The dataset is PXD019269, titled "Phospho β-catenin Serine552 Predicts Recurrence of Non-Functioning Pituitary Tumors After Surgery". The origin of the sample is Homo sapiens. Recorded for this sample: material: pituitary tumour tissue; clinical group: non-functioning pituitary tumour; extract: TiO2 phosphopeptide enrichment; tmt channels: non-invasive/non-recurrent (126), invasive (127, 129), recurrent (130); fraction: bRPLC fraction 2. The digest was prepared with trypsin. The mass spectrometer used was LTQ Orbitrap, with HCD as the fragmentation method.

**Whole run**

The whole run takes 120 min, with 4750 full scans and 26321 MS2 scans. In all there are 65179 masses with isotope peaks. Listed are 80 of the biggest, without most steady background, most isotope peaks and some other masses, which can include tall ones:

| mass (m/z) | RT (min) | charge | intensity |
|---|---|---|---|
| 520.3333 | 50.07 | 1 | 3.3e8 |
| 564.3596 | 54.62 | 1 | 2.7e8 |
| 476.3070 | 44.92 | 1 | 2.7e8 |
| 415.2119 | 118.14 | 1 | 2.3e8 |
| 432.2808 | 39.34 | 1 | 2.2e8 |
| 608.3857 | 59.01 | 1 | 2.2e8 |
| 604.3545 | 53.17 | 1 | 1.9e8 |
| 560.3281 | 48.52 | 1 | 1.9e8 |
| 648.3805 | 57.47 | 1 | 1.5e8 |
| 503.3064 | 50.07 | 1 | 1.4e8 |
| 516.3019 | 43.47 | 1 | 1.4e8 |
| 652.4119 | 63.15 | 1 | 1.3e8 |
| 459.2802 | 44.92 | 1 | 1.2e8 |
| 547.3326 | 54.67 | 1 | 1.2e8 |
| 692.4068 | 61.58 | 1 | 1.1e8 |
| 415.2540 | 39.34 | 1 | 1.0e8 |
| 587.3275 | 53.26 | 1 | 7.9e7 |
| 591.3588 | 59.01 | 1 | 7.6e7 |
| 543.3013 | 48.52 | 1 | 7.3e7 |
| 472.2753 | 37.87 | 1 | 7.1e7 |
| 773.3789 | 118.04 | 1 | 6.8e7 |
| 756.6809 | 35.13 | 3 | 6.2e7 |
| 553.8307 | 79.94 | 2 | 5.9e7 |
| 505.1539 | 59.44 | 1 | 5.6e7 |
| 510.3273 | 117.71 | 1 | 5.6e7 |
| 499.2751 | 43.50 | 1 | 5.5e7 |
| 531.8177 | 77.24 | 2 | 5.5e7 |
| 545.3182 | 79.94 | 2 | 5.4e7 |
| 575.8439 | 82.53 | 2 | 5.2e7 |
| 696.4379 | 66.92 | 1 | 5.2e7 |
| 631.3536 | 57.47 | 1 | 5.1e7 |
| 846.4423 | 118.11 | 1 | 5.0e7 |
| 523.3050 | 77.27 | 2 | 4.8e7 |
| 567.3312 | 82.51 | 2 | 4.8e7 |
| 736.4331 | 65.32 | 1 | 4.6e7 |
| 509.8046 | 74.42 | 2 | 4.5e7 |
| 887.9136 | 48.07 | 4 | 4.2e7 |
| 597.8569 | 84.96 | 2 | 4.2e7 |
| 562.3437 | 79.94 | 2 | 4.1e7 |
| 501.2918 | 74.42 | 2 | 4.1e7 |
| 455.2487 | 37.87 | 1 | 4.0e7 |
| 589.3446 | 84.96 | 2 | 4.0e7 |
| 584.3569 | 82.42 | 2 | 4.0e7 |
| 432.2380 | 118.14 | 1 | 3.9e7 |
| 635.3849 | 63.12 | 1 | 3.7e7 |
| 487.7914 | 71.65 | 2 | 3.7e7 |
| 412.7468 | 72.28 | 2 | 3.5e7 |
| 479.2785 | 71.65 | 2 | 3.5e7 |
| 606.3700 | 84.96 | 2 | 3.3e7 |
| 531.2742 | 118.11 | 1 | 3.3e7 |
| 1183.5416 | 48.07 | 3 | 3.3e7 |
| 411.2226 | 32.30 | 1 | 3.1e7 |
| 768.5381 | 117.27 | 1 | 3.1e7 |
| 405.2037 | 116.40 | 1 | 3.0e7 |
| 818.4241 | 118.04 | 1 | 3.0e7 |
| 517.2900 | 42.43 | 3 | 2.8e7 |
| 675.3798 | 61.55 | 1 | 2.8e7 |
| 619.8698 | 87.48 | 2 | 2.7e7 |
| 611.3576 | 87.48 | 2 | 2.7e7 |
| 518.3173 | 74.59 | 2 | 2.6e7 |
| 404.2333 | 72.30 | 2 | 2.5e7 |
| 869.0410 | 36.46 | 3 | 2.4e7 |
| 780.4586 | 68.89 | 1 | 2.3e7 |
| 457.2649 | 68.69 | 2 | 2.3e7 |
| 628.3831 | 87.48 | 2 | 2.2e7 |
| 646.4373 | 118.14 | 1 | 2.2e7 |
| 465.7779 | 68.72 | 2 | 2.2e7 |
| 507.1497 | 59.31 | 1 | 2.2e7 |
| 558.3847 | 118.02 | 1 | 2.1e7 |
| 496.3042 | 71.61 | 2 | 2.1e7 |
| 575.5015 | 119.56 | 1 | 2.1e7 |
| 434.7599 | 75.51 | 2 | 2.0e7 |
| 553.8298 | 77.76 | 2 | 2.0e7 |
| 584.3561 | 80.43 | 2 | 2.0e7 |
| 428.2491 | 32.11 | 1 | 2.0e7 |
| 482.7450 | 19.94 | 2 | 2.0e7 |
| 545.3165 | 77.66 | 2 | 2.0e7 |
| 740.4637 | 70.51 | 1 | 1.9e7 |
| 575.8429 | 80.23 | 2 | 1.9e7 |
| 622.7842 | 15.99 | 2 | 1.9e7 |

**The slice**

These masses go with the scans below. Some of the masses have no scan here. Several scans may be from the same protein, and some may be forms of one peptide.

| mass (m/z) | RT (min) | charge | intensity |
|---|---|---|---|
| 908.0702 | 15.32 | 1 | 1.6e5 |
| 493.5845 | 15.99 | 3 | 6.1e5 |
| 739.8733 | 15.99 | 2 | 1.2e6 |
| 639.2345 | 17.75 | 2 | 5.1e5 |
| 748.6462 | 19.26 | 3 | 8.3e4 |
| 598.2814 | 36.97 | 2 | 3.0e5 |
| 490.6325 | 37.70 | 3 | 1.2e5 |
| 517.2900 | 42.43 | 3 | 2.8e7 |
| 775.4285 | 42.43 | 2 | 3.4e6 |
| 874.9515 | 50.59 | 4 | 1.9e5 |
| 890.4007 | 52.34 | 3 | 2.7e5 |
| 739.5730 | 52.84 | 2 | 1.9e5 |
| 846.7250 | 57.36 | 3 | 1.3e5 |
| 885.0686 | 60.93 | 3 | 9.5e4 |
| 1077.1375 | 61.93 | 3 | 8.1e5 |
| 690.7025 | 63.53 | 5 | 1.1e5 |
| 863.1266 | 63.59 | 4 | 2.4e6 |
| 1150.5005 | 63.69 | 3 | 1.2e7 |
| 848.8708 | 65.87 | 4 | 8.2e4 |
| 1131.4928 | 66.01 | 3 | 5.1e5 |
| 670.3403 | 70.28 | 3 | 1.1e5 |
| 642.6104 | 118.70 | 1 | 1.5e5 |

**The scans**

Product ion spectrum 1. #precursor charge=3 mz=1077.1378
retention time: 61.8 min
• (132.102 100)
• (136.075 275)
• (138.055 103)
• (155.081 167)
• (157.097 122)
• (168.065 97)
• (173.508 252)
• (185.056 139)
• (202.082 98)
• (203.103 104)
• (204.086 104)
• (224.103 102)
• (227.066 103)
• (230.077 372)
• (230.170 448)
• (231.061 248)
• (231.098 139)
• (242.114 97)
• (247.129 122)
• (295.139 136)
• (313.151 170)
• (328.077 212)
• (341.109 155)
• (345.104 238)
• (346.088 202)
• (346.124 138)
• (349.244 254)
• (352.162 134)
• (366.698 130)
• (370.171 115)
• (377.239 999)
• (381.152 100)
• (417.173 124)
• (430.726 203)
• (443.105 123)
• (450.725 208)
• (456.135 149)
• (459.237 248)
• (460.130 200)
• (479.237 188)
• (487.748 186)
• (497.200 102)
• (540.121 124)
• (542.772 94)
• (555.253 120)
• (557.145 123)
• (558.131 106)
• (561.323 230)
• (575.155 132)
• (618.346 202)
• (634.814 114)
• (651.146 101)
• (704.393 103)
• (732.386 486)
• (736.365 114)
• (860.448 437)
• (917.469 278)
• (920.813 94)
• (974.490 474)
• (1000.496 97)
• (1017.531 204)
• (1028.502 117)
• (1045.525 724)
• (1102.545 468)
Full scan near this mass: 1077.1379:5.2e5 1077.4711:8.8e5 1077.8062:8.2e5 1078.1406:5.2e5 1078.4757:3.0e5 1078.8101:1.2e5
Matched peaks: 132.102 -> y1; 247.129 -> y2; 377.239 -> b1; 561.323 -> b3; 618.346 -> b4; 732.386 -> b5; 860.448 -> b6; 917.469 -> b7; 974.490 -> b8; 1045.525 -> b9; 1102.545 -> b10; 1028.502 -> b9-NH3; 349.244 -> a1; 704.393 -> a5; 1017.531 -> a9; 155.081 -> internal-GP; 202.082 -> internal-GSG; 203.103 -> internal-TE-CO; 224.103 -> internal-PSG-H2O; 230.077 -> internal-DN; 231.061 -> internal-DD; 231.098 -> internal-TE; 242.114 -> internal-PSG; 295.139 -> internal-PSQ-H2O; 313.151 -> internal-PSQ; 345.104 -> internal-DND; 346.088 -> internal-DDD; 346.124 -> internal-TED; 370.171 -> internal-GPSQ; 460.130 -> internal-DNDD; 136.075 -> Y immonium; 230.170 -> intact tag
Call: [+229.1629]-FPSGNQGGAGPSQGSGGGTGGSVYTEDNDDDL
Estimated probability: 90%

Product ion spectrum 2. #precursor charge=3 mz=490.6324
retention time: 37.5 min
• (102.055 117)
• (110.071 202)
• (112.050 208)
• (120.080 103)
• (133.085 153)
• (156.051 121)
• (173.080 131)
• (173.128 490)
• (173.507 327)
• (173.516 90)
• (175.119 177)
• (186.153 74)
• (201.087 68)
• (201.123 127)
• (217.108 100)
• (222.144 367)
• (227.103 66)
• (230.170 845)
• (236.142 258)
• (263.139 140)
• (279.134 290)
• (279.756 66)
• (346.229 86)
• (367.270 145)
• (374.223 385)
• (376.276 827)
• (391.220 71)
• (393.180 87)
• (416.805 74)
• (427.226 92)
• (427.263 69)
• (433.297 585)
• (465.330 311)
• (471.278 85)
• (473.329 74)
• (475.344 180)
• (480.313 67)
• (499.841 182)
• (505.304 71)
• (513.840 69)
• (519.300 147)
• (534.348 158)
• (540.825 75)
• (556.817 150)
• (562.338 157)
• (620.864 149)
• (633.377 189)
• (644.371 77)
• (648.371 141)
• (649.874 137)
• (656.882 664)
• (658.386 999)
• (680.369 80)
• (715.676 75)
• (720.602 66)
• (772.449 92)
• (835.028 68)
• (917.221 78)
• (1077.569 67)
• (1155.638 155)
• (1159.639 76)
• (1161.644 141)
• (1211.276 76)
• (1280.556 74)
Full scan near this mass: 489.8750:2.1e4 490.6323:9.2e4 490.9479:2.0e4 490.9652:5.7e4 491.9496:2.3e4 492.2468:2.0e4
Matched peaks: 376.276 -> y1; 433.297 -> y2; 562.338 -> y3; 633.377 -> y4; 374.223 -> b2; 471.278 -> b3; 519.300 -> b8^2; 772.449 -> y5-NH3; 346.229 -> a2; 102.055 -> E immonium; 230.170 -> intact tag
Call: [+229.1629]-GSPPLRAEGK[+229.1629]
Estimated probability: 99%

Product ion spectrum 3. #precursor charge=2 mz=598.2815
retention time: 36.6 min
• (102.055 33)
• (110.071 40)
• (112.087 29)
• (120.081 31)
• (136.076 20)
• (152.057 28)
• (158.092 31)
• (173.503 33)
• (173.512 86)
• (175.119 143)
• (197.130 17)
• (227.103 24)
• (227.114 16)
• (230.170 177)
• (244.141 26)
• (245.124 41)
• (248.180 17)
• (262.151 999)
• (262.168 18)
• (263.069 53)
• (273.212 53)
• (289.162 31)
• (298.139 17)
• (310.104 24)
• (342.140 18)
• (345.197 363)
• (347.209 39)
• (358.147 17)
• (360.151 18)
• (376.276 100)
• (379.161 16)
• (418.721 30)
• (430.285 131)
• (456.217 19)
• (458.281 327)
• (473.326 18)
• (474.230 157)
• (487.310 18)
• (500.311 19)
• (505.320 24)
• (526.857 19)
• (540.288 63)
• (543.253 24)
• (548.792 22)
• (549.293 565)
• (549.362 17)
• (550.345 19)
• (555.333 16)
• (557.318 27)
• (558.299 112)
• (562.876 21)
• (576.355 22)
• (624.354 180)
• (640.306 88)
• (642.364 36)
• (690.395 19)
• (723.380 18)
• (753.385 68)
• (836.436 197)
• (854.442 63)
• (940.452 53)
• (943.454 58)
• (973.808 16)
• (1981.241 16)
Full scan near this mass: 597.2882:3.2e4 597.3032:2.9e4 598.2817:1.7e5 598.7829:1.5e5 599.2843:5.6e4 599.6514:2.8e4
Matched peaks: 175.119 -> y1; 262.151 -> y2; 474.230 -> y4; 345.197 -> b1; 458.281 -> b2; 555.333 -> b3; 158.092 -> y1-NH3; 244.141 -> y2-H2O; 245.124 -> y2-NH3; 360.151 -> y3-NH3; 456.217 -> y4-H2O; 543.253 -> y5-H3PO4; 640.306 -> y6-H3PO4; 753.385 -> y7-H3PO4; 624.354 -> b4-H3PO4; 836.436 -> b6-H3PO4; 430.285 -> a2; 549.293 -> precursor-H3PO4^2; 112.087 -> R-NH3 immonium; 230.170 -> intact tag
Call: [+229.1629]-DLPS[+79.9663]PDSR
Estimated probability: 99%

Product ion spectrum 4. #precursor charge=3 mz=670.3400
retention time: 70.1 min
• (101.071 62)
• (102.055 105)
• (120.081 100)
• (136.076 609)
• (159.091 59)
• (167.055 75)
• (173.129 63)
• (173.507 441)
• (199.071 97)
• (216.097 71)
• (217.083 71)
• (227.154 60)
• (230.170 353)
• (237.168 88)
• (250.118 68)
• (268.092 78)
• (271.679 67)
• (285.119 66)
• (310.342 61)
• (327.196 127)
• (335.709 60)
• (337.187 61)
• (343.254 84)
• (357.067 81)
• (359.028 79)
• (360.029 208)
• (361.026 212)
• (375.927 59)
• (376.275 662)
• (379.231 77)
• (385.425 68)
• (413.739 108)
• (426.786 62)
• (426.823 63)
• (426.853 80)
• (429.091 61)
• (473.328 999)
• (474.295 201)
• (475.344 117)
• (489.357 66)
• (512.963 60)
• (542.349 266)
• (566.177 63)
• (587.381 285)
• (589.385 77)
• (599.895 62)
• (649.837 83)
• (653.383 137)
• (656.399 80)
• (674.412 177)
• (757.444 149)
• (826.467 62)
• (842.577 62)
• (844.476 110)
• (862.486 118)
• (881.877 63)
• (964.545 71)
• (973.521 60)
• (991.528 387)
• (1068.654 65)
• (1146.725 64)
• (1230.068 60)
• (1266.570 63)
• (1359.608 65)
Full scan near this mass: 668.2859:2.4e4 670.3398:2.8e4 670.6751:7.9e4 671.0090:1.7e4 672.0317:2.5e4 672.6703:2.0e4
Matched peaks: 376.275 -> y1; 473.328 -> y2; 237.168 -> y2^2; 343.254 -> b1; 474.295 -> b2; 587.381 -> b3; 674.412 -> b4; 862.486 -> b6; 991.528 -> b7; 542.349 -> y3-H3PO4; 271.679 -> y3-H3PO4^2; 335.709 -> y4-H3PO4^2; 656.399 -> b4-H2O; 757.444 -> b5-H2O; 844.476 -> b6-H2O; 973.521 -> b7-H2O; 199.071 -> internal-SE-H2O; 216.097 -> internal-SQ; 217.083 -> internal-SE; 101.071 -> Q immonium; 102.055 -> E immonium; 136.076 -> Y immonium; 230.170 -> intact tag
Call: [+229.1629]-LMLSTSEYSQS[+79.9663]PK[+229.1629]
Estimated probability: 99%

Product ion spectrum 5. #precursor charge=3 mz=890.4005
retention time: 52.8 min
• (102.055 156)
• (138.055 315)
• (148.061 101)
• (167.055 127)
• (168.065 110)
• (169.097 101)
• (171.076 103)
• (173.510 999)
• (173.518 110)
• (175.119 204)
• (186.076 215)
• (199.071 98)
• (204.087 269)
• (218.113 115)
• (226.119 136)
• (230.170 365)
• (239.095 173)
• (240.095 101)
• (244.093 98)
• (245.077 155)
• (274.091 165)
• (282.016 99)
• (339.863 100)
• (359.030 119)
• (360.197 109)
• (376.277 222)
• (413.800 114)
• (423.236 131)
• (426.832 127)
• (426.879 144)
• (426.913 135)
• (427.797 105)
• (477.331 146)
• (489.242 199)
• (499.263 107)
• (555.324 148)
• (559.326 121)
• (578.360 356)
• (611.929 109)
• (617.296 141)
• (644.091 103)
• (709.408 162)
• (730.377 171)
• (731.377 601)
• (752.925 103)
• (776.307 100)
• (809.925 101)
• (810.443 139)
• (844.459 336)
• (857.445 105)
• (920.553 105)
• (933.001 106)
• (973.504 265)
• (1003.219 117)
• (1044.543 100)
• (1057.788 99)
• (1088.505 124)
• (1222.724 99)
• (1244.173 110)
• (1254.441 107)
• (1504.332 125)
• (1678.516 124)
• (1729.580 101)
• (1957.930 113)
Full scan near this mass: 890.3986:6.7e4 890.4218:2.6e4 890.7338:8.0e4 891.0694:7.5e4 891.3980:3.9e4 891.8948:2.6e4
Matched peaks: 175.119 -> y1; 360.197 -> y3; 489.242 -> y4; 617.296 -> y5; 730.377 -> y6; 1088.505 -> y9; 559.326 -> b3; 731.377 -> b5; 844.459 -> b6; 973.504 -> b7; 1044.543 -> b8; 102.055 -> E immonium; 230.170 -> intact tag
Call: [+229.1629]-ETVGDLEAM[+15.9949]NEM[+15.9949]NDELQENAR
Estimated probability: 99%

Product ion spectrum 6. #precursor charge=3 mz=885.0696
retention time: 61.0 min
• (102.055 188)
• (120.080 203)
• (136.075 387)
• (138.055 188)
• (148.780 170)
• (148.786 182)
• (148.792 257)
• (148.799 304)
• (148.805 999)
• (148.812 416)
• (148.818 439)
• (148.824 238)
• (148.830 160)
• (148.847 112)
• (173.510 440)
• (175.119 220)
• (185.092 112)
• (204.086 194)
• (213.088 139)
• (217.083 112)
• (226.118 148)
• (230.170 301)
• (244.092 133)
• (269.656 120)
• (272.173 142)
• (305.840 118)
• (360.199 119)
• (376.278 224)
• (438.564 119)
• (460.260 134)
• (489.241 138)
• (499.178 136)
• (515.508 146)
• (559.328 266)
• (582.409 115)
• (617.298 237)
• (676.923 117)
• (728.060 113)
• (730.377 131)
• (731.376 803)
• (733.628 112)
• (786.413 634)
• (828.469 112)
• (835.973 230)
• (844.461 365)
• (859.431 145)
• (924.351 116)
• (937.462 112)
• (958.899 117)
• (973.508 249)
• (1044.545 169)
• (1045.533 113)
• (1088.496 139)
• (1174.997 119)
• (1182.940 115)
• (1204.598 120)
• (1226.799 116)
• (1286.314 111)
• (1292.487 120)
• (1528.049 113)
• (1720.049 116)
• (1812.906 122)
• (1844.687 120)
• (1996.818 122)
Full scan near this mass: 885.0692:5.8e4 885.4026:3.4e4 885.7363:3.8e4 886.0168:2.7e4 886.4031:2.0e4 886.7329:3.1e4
Compared with scan 5, the neutral mass is about 15.99 Da lighter. The peaks in common include that scan's b7, b8, y1, y3, y4, y5, y6 and y9.
Matched peaks: 175.119 -> y1; 360.199 -> y3; 489.241 -> y4; 617.298 -> y5; 730.377 -> y6; 859.431 -> y7; 1088.496 -> y9; 460.260 -> b2; 559.328 -> b3; 731.376 -> b5; 844.461 -> b6; 973.508 -> b7; 1044.545 -> b8; 102.055 -> E immonium; 230.170 -> intact tag
Call: [+229.1629]-ETVGDLEAMNEM[+15.9949]NDELQENAR
Estimated probability: 65%
Close rivals: [+229.1629]-ETVGDLEAM[+15.9949]NEMNDELQENAR (30%)
Same sequence; the site is what is uncertain.

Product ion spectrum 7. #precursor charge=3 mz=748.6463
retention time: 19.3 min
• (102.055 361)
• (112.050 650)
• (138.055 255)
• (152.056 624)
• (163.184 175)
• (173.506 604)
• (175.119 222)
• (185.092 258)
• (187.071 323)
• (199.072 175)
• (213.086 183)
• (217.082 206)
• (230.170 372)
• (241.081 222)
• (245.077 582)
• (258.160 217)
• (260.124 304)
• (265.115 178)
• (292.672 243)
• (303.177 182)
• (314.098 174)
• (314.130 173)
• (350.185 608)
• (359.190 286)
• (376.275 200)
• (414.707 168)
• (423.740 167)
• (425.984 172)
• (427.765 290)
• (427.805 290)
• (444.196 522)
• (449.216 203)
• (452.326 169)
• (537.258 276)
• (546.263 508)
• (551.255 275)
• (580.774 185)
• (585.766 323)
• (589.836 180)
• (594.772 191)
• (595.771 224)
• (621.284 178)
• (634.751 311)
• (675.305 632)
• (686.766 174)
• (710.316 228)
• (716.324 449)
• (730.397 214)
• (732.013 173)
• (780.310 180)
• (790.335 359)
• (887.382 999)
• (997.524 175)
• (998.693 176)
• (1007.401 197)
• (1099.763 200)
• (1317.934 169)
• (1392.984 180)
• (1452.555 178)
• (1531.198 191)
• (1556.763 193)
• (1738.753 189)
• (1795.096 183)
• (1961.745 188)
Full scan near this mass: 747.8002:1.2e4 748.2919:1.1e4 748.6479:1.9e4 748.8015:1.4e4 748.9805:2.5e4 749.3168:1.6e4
Matched peaks: 175.119 -> y1; 303.177 -> y3; 546.263 -> y6; 675.305 -> y7; 790.335 -> y8; 887.382 -> y9; 444.196 -> y9^2; 258.160 -> b2^2; 292.672 -> b3-H3PO4^2; 780.310 -> b4-NH3; 350.185 -> b4-H3PO4^2; 414.707 -> b5-H3PO4^2; 551.255 -> b8-H3PO4^2; 594.772 -> b9-H3PO4^2; 634.751 -> b9-H2O^2; 102.055 -> E immonium; 230.170 -> intact tag
Call: [+229.1629]-RES[+79.9663]DESGESAPDEGGEGAR
Estimated probability: 99%

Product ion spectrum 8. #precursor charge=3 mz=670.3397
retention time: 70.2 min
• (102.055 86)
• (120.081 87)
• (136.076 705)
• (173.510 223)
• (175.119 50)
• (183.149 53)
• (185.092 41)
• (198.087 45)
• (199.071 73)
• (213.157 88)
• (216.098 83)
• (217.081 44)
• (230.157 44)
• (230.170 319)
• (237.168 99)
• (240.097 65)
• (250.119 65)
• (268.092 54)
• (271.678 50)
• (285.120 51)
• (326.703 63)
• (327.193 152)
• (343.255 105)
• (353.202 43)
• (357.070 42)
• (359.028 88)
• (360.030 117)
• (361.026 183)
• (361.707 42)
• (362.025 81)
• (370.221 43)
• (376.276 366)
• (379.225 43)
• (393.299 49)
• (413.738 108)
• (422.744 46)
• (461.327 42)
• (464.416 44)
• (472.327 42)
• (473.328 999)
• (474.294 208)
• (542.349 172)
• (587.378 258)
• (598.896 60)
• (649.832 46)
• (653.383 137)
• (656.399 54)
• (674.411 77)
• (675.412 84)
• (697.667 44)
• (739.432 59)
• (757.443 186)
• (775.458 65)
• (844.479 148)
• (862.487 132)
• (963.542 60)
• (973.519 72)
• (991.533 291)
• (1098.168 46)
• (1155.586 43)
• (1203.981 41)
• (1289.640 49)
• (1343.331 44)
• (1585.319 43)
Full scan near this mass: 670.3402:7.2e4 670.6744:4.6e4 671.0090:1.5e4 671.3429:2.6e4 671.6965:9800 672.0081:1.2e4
The same precursor as scan 4 and at about the same time. Recurring here: scan 4's b2, b3, b4, b6, b7, y1, y2 and y2^2.
Matched peaks: 376.276 -> y1; 473.328 -> y2; 237.168 -> y2^2; 343.255 -> b1; 474.294 -> b2; 587.378 -> b3; 674.411 -> b4; 775.458 -> b5; 862.487 -> b6; 991.533 -> b7; 542.349 -> y3-H3PO4; 271.678 -> y3-H3PO4^2; 379.225 -> y5-H3PO4^2; 656.399 -> b4-H2O; 757.443 -> b5-H2O; 844.479 -> b6-H2O; 973.519 -> b7-H2O; 963.542 -> a7; 198.087 -> internal-SQ-H2O; 199.071 -> internal-SE-H2O; 216.098 -> internal-SQ; 217.081 -> internal-SE; 102.055 -> E immonium; 136.076 -> Y immonium; 230.170 -> intact tag
Call: [+229.1629]-LMLSTSEYSQS[+79.9663]PK[+229.1629]
Estimated probability: 99%

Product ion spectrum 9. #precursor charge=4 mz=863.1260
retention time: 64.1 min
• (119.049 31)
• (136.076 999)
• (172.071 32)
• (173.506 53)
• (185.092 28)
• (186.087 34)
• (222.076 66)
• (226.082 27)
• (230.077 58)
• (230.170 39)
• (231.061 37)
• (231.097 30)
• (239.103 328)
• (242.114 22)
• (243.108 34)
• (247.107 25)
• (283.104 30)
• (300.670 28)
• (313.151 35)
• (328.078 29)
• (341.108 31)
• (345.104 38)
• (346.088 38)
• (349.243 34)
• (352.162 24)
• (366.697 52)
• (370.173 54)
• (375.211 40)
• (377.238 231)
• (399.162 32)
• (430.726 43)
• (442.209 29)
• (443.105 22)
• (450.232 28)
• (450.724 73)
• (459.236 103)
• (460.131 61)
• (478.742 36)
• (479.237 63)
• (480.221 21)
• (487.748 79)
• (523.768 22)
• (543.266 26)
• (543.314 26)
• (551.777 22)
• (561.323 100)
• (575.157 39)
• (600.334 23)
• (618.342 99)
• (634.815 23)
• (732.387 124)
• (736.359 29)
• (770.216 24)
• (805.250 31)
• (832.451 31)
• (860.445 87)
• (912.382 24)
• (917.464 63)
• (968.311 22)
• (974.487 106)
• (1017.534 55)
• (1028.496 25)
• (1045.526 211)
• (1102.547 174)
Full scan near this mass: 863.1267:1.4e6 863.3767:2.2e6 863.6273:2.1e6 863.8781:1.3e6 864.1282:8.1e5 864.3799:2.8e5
Relative to scan 1, this peptide measures about 220.08 Da heavier. Shared peaks include scan 1's b3, b4, b5, b6, b7, b8, b9 and b10.
Matched peaks: 239.103 -> y2; 377.238 -> b1; 561.323 -> b3; 618.342 -> b4; 732.387 -> b5; 860.445 -> b6; 917.464 -> b7; 974.487 -> b8; 1045.526 -> b9; 1102.547 -> b10; 543.314 -> b3-H2O; 600.334 -> b4-H2O; 1028.496 -> b9-NH3; 349.243 -> a1; 832.451 -> a6; 1017.534 -> a9; 172.071 -> internal-GN; 185.092 -> internal-PS; 186.087 -> internal-QG; 230.077 -> internal-DN; 231.061 -> internal-DD; 231.097 -> internal-TE; 242.114 -> internal-PSG; 243.108 -> internal-NQ; 313.151 -> internal-PSQ; 345.104 -> internal-DND; 346.088 -> internal-DDD; 370.173 -> internal-GPSQ; 460.131 -> internal-DNDD; 136.076 -> Y immonium; 230.170 -> intact tag
Call: [+229.1629]-FPSGNQGGAGPSQGSGGGTGGSVYTEDNDDDLYG
Estimated probability: 90%

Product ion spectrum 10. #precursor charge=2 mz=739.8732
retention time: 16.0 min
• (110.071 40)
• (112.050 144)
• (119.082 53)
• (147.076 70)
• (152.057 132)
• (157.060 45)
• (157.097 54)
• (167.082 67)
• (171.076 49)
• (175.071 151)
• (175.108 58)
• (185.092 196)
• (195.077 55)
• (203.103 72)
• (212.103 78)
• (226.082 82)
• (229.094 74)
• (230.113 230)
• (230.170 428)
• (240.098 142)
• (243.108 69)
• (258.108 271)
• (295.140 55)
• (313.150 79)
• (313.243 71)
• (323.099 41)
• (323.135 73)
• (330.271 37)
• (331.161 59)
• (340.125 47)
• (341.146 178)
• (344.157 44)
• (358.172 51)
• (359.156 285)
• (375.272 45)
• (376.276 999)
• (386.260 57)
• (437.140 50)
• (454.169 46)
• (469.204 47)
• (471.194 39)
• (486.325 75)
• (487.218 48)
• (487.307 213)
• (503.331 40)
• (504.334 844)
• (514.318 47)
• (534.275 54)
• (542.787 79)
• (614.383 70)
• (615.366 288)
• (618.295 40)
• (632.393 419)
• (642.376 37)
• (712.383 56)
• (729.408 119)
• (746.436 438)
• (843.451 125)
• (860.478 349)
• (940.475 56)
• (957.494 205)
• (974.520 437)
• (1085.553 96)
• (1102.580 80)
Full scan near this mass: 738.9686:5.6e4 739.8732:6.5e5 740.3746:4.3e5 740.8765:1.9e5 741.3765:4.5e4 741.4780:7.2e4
Matched peaks: 376.276 -> y1; 504.334 -> y2; 632.393 -> y3; 746.436 -> y4; 860.478 -> y5; 974.520 -> y6; 1102.580 -> y7; 175.071 -> b2; 486.325 -> y2-H2O; 487.307 -> y2-NH3; 614.383 -> y3-H2O; 615.366 -> y3-NH3; 729.408 -> y4-NH3; 843.451 -> y5-NH3; 957.494 -> y6-NH3; 1085.553 -> y7-NH3; 157.060 -> b2-H2O; 258.108 -> b3-H2O; 359.156 -> b4-H2O; 487.218 -> b5-H2O; 147.076 -> a2; 175.108 -> internal-TT-CO; 185.092 -> internal-TT-H2O; 203.103 -> internal-TT; 212.103 -> internal-TQ-H2O; 229.094 -> internal-NN; 230.113 -> internal-TQ; 243.108 -> internal-QN; 313.150 -> internal-TTQ-H2O; 331.161 -> internal-TTQ; 344.157 -> internal-TQN; 471.194 -> internal-QNNN; 230.170 -> intact tag
Call: SSTTQNNNQQK[+229.1629]
Estimated probability: 99%

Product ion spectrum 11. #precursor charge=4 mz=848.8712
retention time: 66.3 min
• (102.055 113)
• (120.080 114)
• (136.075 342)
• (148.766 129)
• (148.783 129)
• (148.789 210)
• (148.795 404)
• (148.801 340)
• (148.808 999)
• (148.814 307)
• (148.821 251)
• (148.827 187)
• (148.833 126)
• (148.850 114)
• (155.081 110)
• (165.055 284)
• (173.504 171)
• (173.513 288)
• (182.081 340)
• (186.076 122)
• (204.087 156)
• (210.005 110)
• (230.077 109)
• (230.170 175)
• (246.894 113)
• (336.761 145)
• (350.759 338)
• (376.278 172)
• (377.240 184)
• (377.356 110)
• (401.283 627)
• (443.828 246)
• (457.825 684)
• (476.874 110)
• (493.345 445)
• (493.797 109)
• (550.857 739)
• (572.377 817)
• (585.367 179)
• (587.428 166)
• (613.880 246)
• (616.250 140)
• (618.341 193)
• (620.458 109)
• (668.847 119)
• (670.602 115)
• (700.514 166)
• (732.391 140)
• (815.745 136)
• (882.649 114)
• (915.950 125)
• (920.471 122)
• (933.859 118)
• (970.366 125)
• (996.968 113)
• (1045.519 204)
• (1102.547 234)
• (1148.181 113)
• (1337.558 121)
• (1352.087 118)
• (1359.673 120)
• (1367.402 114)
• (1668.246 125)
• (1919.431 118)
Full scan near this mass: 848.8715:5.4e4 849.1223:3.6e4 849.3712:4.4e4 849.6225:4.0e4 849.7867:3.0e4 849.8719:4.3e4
Compared with scan 9, this peptide measures about 57.02 Da lighter. Shared peaks include that scan's b1, b4, b5, b9 and b10. Shifted by that mass: scan 9's y2 to 182.081 (y1 here).
Matched peaks: 182.081 -> y1; 377.240 -> b1; 618.341 -> b4; 732.391 -> b5; 1045.519 -> b9; 1102.547 -> b10; 102.055 -> E immonium; 120.080 -> F immonium; 136.075 -> Y immonium; 230.170 -> intact tag
Call: [+229.1629]-FPSGNQGGAGPSQGSGGGTGGSVYTEDNDDDLY
Estimated probability: 60%

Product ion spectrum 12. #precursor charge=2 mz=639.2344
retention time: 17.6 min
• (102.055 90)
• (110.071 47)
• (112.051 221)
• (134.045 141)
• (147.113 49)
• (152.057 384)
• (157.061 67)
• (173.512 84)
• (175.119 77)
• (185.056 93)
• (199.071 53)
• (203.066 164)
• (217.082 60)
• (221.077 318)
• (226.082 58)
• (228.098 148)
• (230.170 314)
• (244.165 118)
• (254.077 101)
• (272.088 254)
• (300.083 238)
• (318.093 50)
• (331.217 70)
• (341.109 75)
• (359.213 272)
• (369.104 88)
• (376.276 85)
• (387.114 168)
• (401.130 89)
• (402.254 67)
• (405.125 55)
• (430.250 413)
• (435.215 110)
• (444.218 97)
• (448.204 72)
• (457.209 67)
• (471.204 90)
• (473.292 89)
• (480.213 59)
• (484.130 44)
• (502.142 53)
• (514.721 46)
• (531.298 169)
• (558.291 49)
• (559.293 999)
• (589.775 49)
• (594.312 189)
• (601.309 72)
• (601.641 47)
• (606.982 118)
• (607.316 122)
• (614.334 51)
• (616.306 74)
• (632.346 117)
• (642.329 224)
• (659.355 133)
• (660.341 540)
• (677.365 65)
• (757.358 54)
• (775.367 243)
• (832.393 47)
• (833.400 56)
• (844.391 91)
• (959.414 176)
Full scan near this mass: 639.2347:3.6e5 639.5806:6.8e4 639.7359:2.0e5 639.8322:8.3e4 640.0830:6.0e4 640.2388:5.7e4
Matched peaks: 134.045 -> y1; 221.077 -> y2; 359.213 -> b1; 430.250 -> b2; 559.293 -> b3; 660.341 -> b4; 775.367 -> b5; 203.066 -> y2-H2O; 318.093 -> y3-H2O; 405.125 -> y4-H3PO4; 642.329 -> b4-H2O; 757.358 -> b5-H2O; 844.391 -> b6-H3PO4; 959.414 -> b7-H3PO4; 331.217 -> a1; 402.254 -> a2; 531.298 -> a3; 632.346 -> a4; 199.071 -> internal-TD-H2O; 217.082 -> internal-TD; 102.055 -> E immonium; 230.170 -> intact tag
Call: [+229.1629]-EAETDS[+79.9663]DSD
Estimated probability: 90%
Close rivals: [+229.1629]-EAETDSDS[+79.9663]D (5%)
Same sequence; the site is what is uncertain.

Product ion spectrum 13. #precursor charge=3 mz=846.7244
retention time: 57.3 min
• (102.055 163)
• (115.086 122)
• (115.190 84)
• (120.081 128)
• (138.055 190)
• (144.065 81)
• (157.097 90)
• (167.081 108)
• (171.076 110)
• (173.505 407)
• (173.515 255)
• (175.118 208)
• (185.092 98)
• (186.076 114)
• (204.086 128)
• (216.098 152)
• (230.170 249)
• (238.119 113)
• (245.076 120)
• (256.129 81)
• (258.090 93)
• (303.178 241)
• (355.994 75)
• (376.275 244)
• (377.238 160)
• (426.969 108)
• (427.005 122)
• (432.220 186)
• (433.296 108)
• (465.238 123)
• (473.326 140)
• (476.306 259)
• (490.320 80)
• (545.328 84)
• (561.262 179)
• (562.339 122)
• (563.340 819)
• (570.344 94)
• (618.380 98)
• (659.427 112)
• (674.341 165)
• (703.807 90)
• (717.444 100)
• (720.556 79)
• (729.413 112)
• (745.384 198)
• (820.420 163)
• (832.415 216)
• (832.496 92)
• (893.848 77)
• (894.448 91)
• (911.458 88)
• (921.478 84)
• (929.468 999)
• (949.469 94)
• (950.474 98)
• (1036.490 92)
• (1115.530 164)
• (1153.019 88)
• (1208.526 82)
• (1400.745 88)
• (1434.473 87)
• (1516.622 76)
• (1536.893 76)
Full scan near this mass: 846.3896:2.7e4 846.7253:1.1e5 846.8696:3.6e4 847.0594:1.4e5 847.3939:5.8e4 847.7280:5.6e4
Matched peaks: 175.118 -> y1; 303.178 -> y2; 432.220 -> y3; 561.262 -> y4; 674.341 -> y5; 745.384 -> y6; 832.415 -> y7; 929.468 -> y8; 465.238 -> y8^2; 1115.530 -> y10; 377.238 -> b1; 476.306 -> b2; 563.340 -> b3; 820.420 -> b5; 949.469 -> b6; 1036.490 -> b7; 911.458 -> y8-H2O; 545.328 -> b3-H2O; 157.097 -> internal-SP-CO; 167.081 -> internal-SP-H2O; 185.092 -> internal-SP; 216.098 -> internal-NT; 238.119 -> internal-PSA-H2O; 256.129 -> internal-PSA; 258.090 -> internal-PC[+57.0215]; 102.055 -> E immonium; 120.081 -> F immonium; 230.170 -> intact tag; 950.474 -> b6 13C
Call: [+229.1629]-FVSPC[+57.0215]ESGDNTGEPSALEEQR
Estimated probability: 99%

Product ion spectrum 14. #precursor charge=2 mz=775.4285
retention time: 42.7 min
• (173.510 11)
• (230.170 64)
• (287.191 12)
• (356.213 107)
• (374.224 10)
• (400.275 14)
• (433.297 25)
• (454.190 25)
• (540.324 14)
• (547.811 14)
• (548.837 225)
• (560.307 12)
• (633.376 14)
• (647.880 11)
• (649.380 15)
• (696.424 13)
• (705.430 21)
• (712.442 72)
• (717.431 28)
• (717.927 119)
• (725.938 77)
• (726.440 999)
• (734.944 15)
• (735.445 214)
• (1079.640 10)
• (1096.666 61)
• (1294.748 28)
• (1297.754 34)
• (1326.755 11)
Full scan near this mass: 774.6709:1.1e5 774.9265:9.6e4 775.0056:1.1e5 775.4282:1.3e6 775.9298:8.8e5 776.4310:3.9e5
Compared with scan 2, the neutral mass is about 79.97 Da heavier. The peaks in common include scan 2's y2 and y4. Shifted by that mass: that scan's b2 to 454.190.
Matched peaks: 433.297 -> y2; 633.376 -> y4; 1096.666 -> y8; 548.837 -> y8^2; 287.191 -> b1; 454.190 -> b2; 1079.640 -> y8-NH3; 540.324 -> y8-NH3^2; 356.213 -> b2-H3PO4; 726.440 -> precursor-H3PO4^2; 230.170 -> intact tag
Call: [+229.1629]-GS[+79.9663]PPLRAEGK[+229.1629]
Estimated probability: 90%

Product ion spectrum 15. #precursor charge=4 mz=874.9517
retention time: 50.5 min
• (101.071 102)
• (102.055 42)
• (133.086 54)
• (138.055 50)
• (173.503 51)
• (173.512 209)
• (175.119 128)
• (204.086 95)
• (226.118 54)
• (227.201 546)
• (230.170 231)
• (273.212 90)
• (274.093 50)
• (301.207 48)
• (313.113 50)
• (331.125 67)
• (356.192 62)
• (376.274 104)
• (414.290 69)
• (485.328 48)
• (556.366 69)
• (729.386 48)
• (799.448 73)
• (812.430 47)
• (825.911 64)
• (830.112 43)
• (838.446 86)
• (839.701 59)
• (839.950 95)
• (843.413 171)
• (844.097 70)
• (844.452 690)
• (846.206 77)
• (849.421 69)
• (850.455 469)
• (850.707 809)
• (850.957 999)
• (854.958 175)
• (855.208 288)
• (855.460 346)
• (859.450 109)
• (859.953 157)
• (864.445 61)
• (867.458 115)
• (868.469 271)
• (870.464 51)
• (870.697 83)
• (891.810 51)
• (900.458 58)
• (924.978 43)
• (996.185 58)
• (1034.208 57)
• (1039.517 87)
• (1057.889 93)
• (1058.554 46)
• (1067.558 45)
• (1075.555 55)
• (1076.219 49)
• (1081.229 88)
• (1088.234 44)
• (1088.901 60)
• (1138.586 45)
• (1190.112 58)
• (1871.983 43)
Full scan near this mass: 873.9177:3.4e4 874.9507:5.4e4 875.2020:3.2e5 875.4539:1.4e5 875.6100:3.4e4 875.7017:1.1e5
Matched peaks: 175.119 -> y1; 729.386 -> y7; 1138.586 -> y12; 859.450 -> y18^2; 844.452 -> y23^3; 301.207 -> b1; 414.290 -> b2; 485.328 -> b3; 556.366 -> b4; 799.448 -> b7; 356.192 -> y3-NH3; 812.430 -> y8-H2O; 868.469 -> b8-H3PO4; 273.212 -> a1; 850.455 -> precursor-H3PO4^4; 870.697 -> precursor-NH3^4; 226.118 -> internal-APG; 102.055 -> E immonium; 230.170 -> intact tag; 850.707 -> precursor-H3PO4^4 13C; 850.957 -> precursor-H3PO4^4 13C2; 859.953 -> y18^2 13C
Call: [+229.1629]-ALAAGADS[+79.9663]PK[+229.1629]TEEARPSPAPGPGTPTGTPTR
Estimated probability: 85%

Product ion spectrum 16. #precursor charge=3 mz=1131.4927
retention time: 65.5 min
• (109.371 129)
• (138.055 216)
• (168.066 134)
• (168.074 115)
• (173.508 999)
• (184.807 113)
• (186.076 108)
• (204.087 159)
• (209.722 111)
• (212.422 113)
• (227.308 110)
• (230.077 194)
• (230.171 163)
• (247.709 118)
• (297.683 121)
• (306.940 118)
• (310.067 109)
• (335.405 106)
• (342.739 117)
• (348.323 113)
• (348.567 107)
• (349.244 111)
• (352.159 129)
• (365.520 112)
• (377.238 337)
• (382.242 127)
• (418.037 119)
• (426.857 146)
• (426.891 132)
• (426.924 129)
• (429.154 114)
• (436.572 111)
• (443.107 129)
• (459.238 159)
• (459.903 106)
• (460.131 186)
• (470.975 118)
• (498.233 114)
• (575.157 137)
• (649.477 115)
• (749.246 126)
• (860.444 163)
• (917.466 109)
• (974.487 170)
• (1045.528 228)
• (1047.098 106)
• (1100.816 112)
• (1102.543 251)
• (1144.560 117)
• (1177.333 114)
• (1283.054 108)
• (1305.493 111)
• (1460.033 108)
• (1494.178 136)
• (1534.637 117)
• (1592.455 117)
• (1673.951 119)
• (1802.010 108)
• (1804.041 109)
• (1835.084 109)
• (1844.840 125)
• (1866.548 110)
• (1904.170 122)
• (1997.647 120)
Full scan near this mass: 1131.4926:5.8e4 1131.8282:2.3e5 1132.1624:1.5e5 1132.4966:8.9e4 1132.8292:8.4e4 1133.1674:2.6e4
Against scan 9, this peptide measures about 57.02 Da lighter. Shared peaks include scan 9's b1, b6, b7, b8, b9 and b10.
Matched peaks: 377.238 -> b1; 860.444 -> b6; 917.466 -> b7; 974.487 -> b8; 1045.528 -> b9; 1102.543 -> b10; 349.244 -> a1; 230.171 -> intact tag
Call: [+229.1629]-FPSGNQGGAGPSQGSGGGTGGSVYTEDNDDDLY
Estimated probability: 60%

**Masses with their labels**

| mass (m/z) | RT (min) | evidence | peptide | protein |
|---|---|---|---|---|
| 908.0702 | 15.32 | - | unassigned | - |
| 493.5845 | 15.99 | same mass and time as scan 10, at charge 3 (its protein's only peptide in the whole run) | SSTTQNNNQQK[+229.1629] | CNOT2 (rests on one peptide) |
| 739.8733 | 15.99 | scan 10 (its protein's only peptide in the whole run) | SSTTQNNNQQK[+229.1629] | CNOT2 (rests on one peptide) |
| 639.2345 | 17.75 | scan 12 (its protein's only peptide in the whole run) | [+229.1629]-EAETDS[+79.9663]DSD (site uncertain) | SNRNP200 (rests on one peptide) |
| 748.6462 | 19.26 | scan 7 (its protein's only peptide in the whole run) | [+229.1629]-RES[+79.9663]DESGESAPDEGGEGAR | ATG9A (rests on one peptide) |
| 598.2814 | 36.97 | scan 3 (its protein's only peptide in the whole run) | [+229.1629]-DLPS[+79.9663]PDSR | TCF20 (rests on one peptide) |
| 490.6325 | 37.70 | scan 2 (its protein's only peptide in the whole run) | [+229.1629]-GSPPLRAEGK[+229.1629] | GDAP1 (rests on one peptide) |
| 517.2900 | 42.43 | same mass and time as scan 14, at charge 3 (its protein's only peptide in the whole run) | [+229.1629]-GS[+79.9663]PPLRAEGK[+229.1629] | GDAP1 (rests on one peptide) |
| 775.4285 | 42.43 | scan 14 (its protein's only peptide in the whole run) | [+229.1629]-GS[+79.9663]PPLRAEGK[+229.1629] | GDAP1 (rests on one peptide) |
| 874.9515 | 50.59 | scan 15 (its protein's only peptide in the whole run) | [+229.1629]-ALAAGADS[+79.9663]PK[+229.1629]TEEARPSPAPGPGTPTGTPTR | TBC1D10B (rests on one peptide) |
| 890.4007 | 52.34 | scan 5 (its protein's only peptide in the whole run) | [+229.1629]-ETVGDLEAM[+15.9949]NEM[+15.9949]NDELQENAR | DCTN1 (rests on one peptide) |
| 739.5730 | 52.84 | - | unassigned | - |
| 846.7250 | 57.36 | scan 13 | [+229.1629]-FVSPC[+57.0215]ESGDNTGEPSALEEQR | TP53BP1 |
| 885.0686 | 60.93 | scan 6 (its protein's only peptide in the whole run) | [+229.1629]-ETVGDLEAMNEM[+15.9949]NDELQENAR (site uncertain) | DCTN1 (rests on one peptide) |
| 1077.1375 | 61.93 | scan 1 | [+229.1629]-FPSGNQGGAGPSQGSGGGTGGSVYTEDNDDDL | VCP |
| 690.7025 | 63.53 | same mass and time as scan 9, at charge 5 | [+229.1629]-FPSGNQGGAGPSQGSGGGTGGSVYTEDNDDDLYG | VCP |
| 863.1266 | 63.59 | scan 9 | [+229.1629]-FPSGNQGGAGPSQGSGGGTGGSVYTEDNDDDLYG | VCP |
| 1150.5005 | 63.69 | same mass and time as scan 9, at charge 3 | [+229.1629]-FPSGNQGGAGPSQGSGGGTGGSVYTEDNDDDLYG | VCP |
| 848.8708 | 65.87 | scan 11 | [+229.1629]-FPSGNQGGAGPSQGSGGGTGGSVYTEDNDDDLY (uncertain) | VCP, if the peptide is right |
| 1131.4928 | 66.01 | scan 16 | [+229.1629]-FPSGNQGGAGPSQGSGGGTGGSVYTEDNDDDLY (uncertain) | VCP, if the peptide is right |
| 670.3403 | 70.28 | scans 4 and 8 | [+229.1629]-LMLSTSEYSQS[+79.9663]PK[+229.1629] | TP53BP1 |
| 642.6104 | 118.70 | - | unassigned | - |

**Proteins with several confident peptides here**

- Scans 1 and 9: 2 peptides of Transitional endoplasmic reticulum ATPase (VCP, P55072). These scans cover residues 773-806 of its 806 residues. Scans 11 and 16 may belong here too.
- Scans 4, 8 and 13: 2 peptides of TP53-binding protein 1 (TP53BP1, Q12888). These scans cover residues 515-527 and 1699-1719 of its 1972 residues.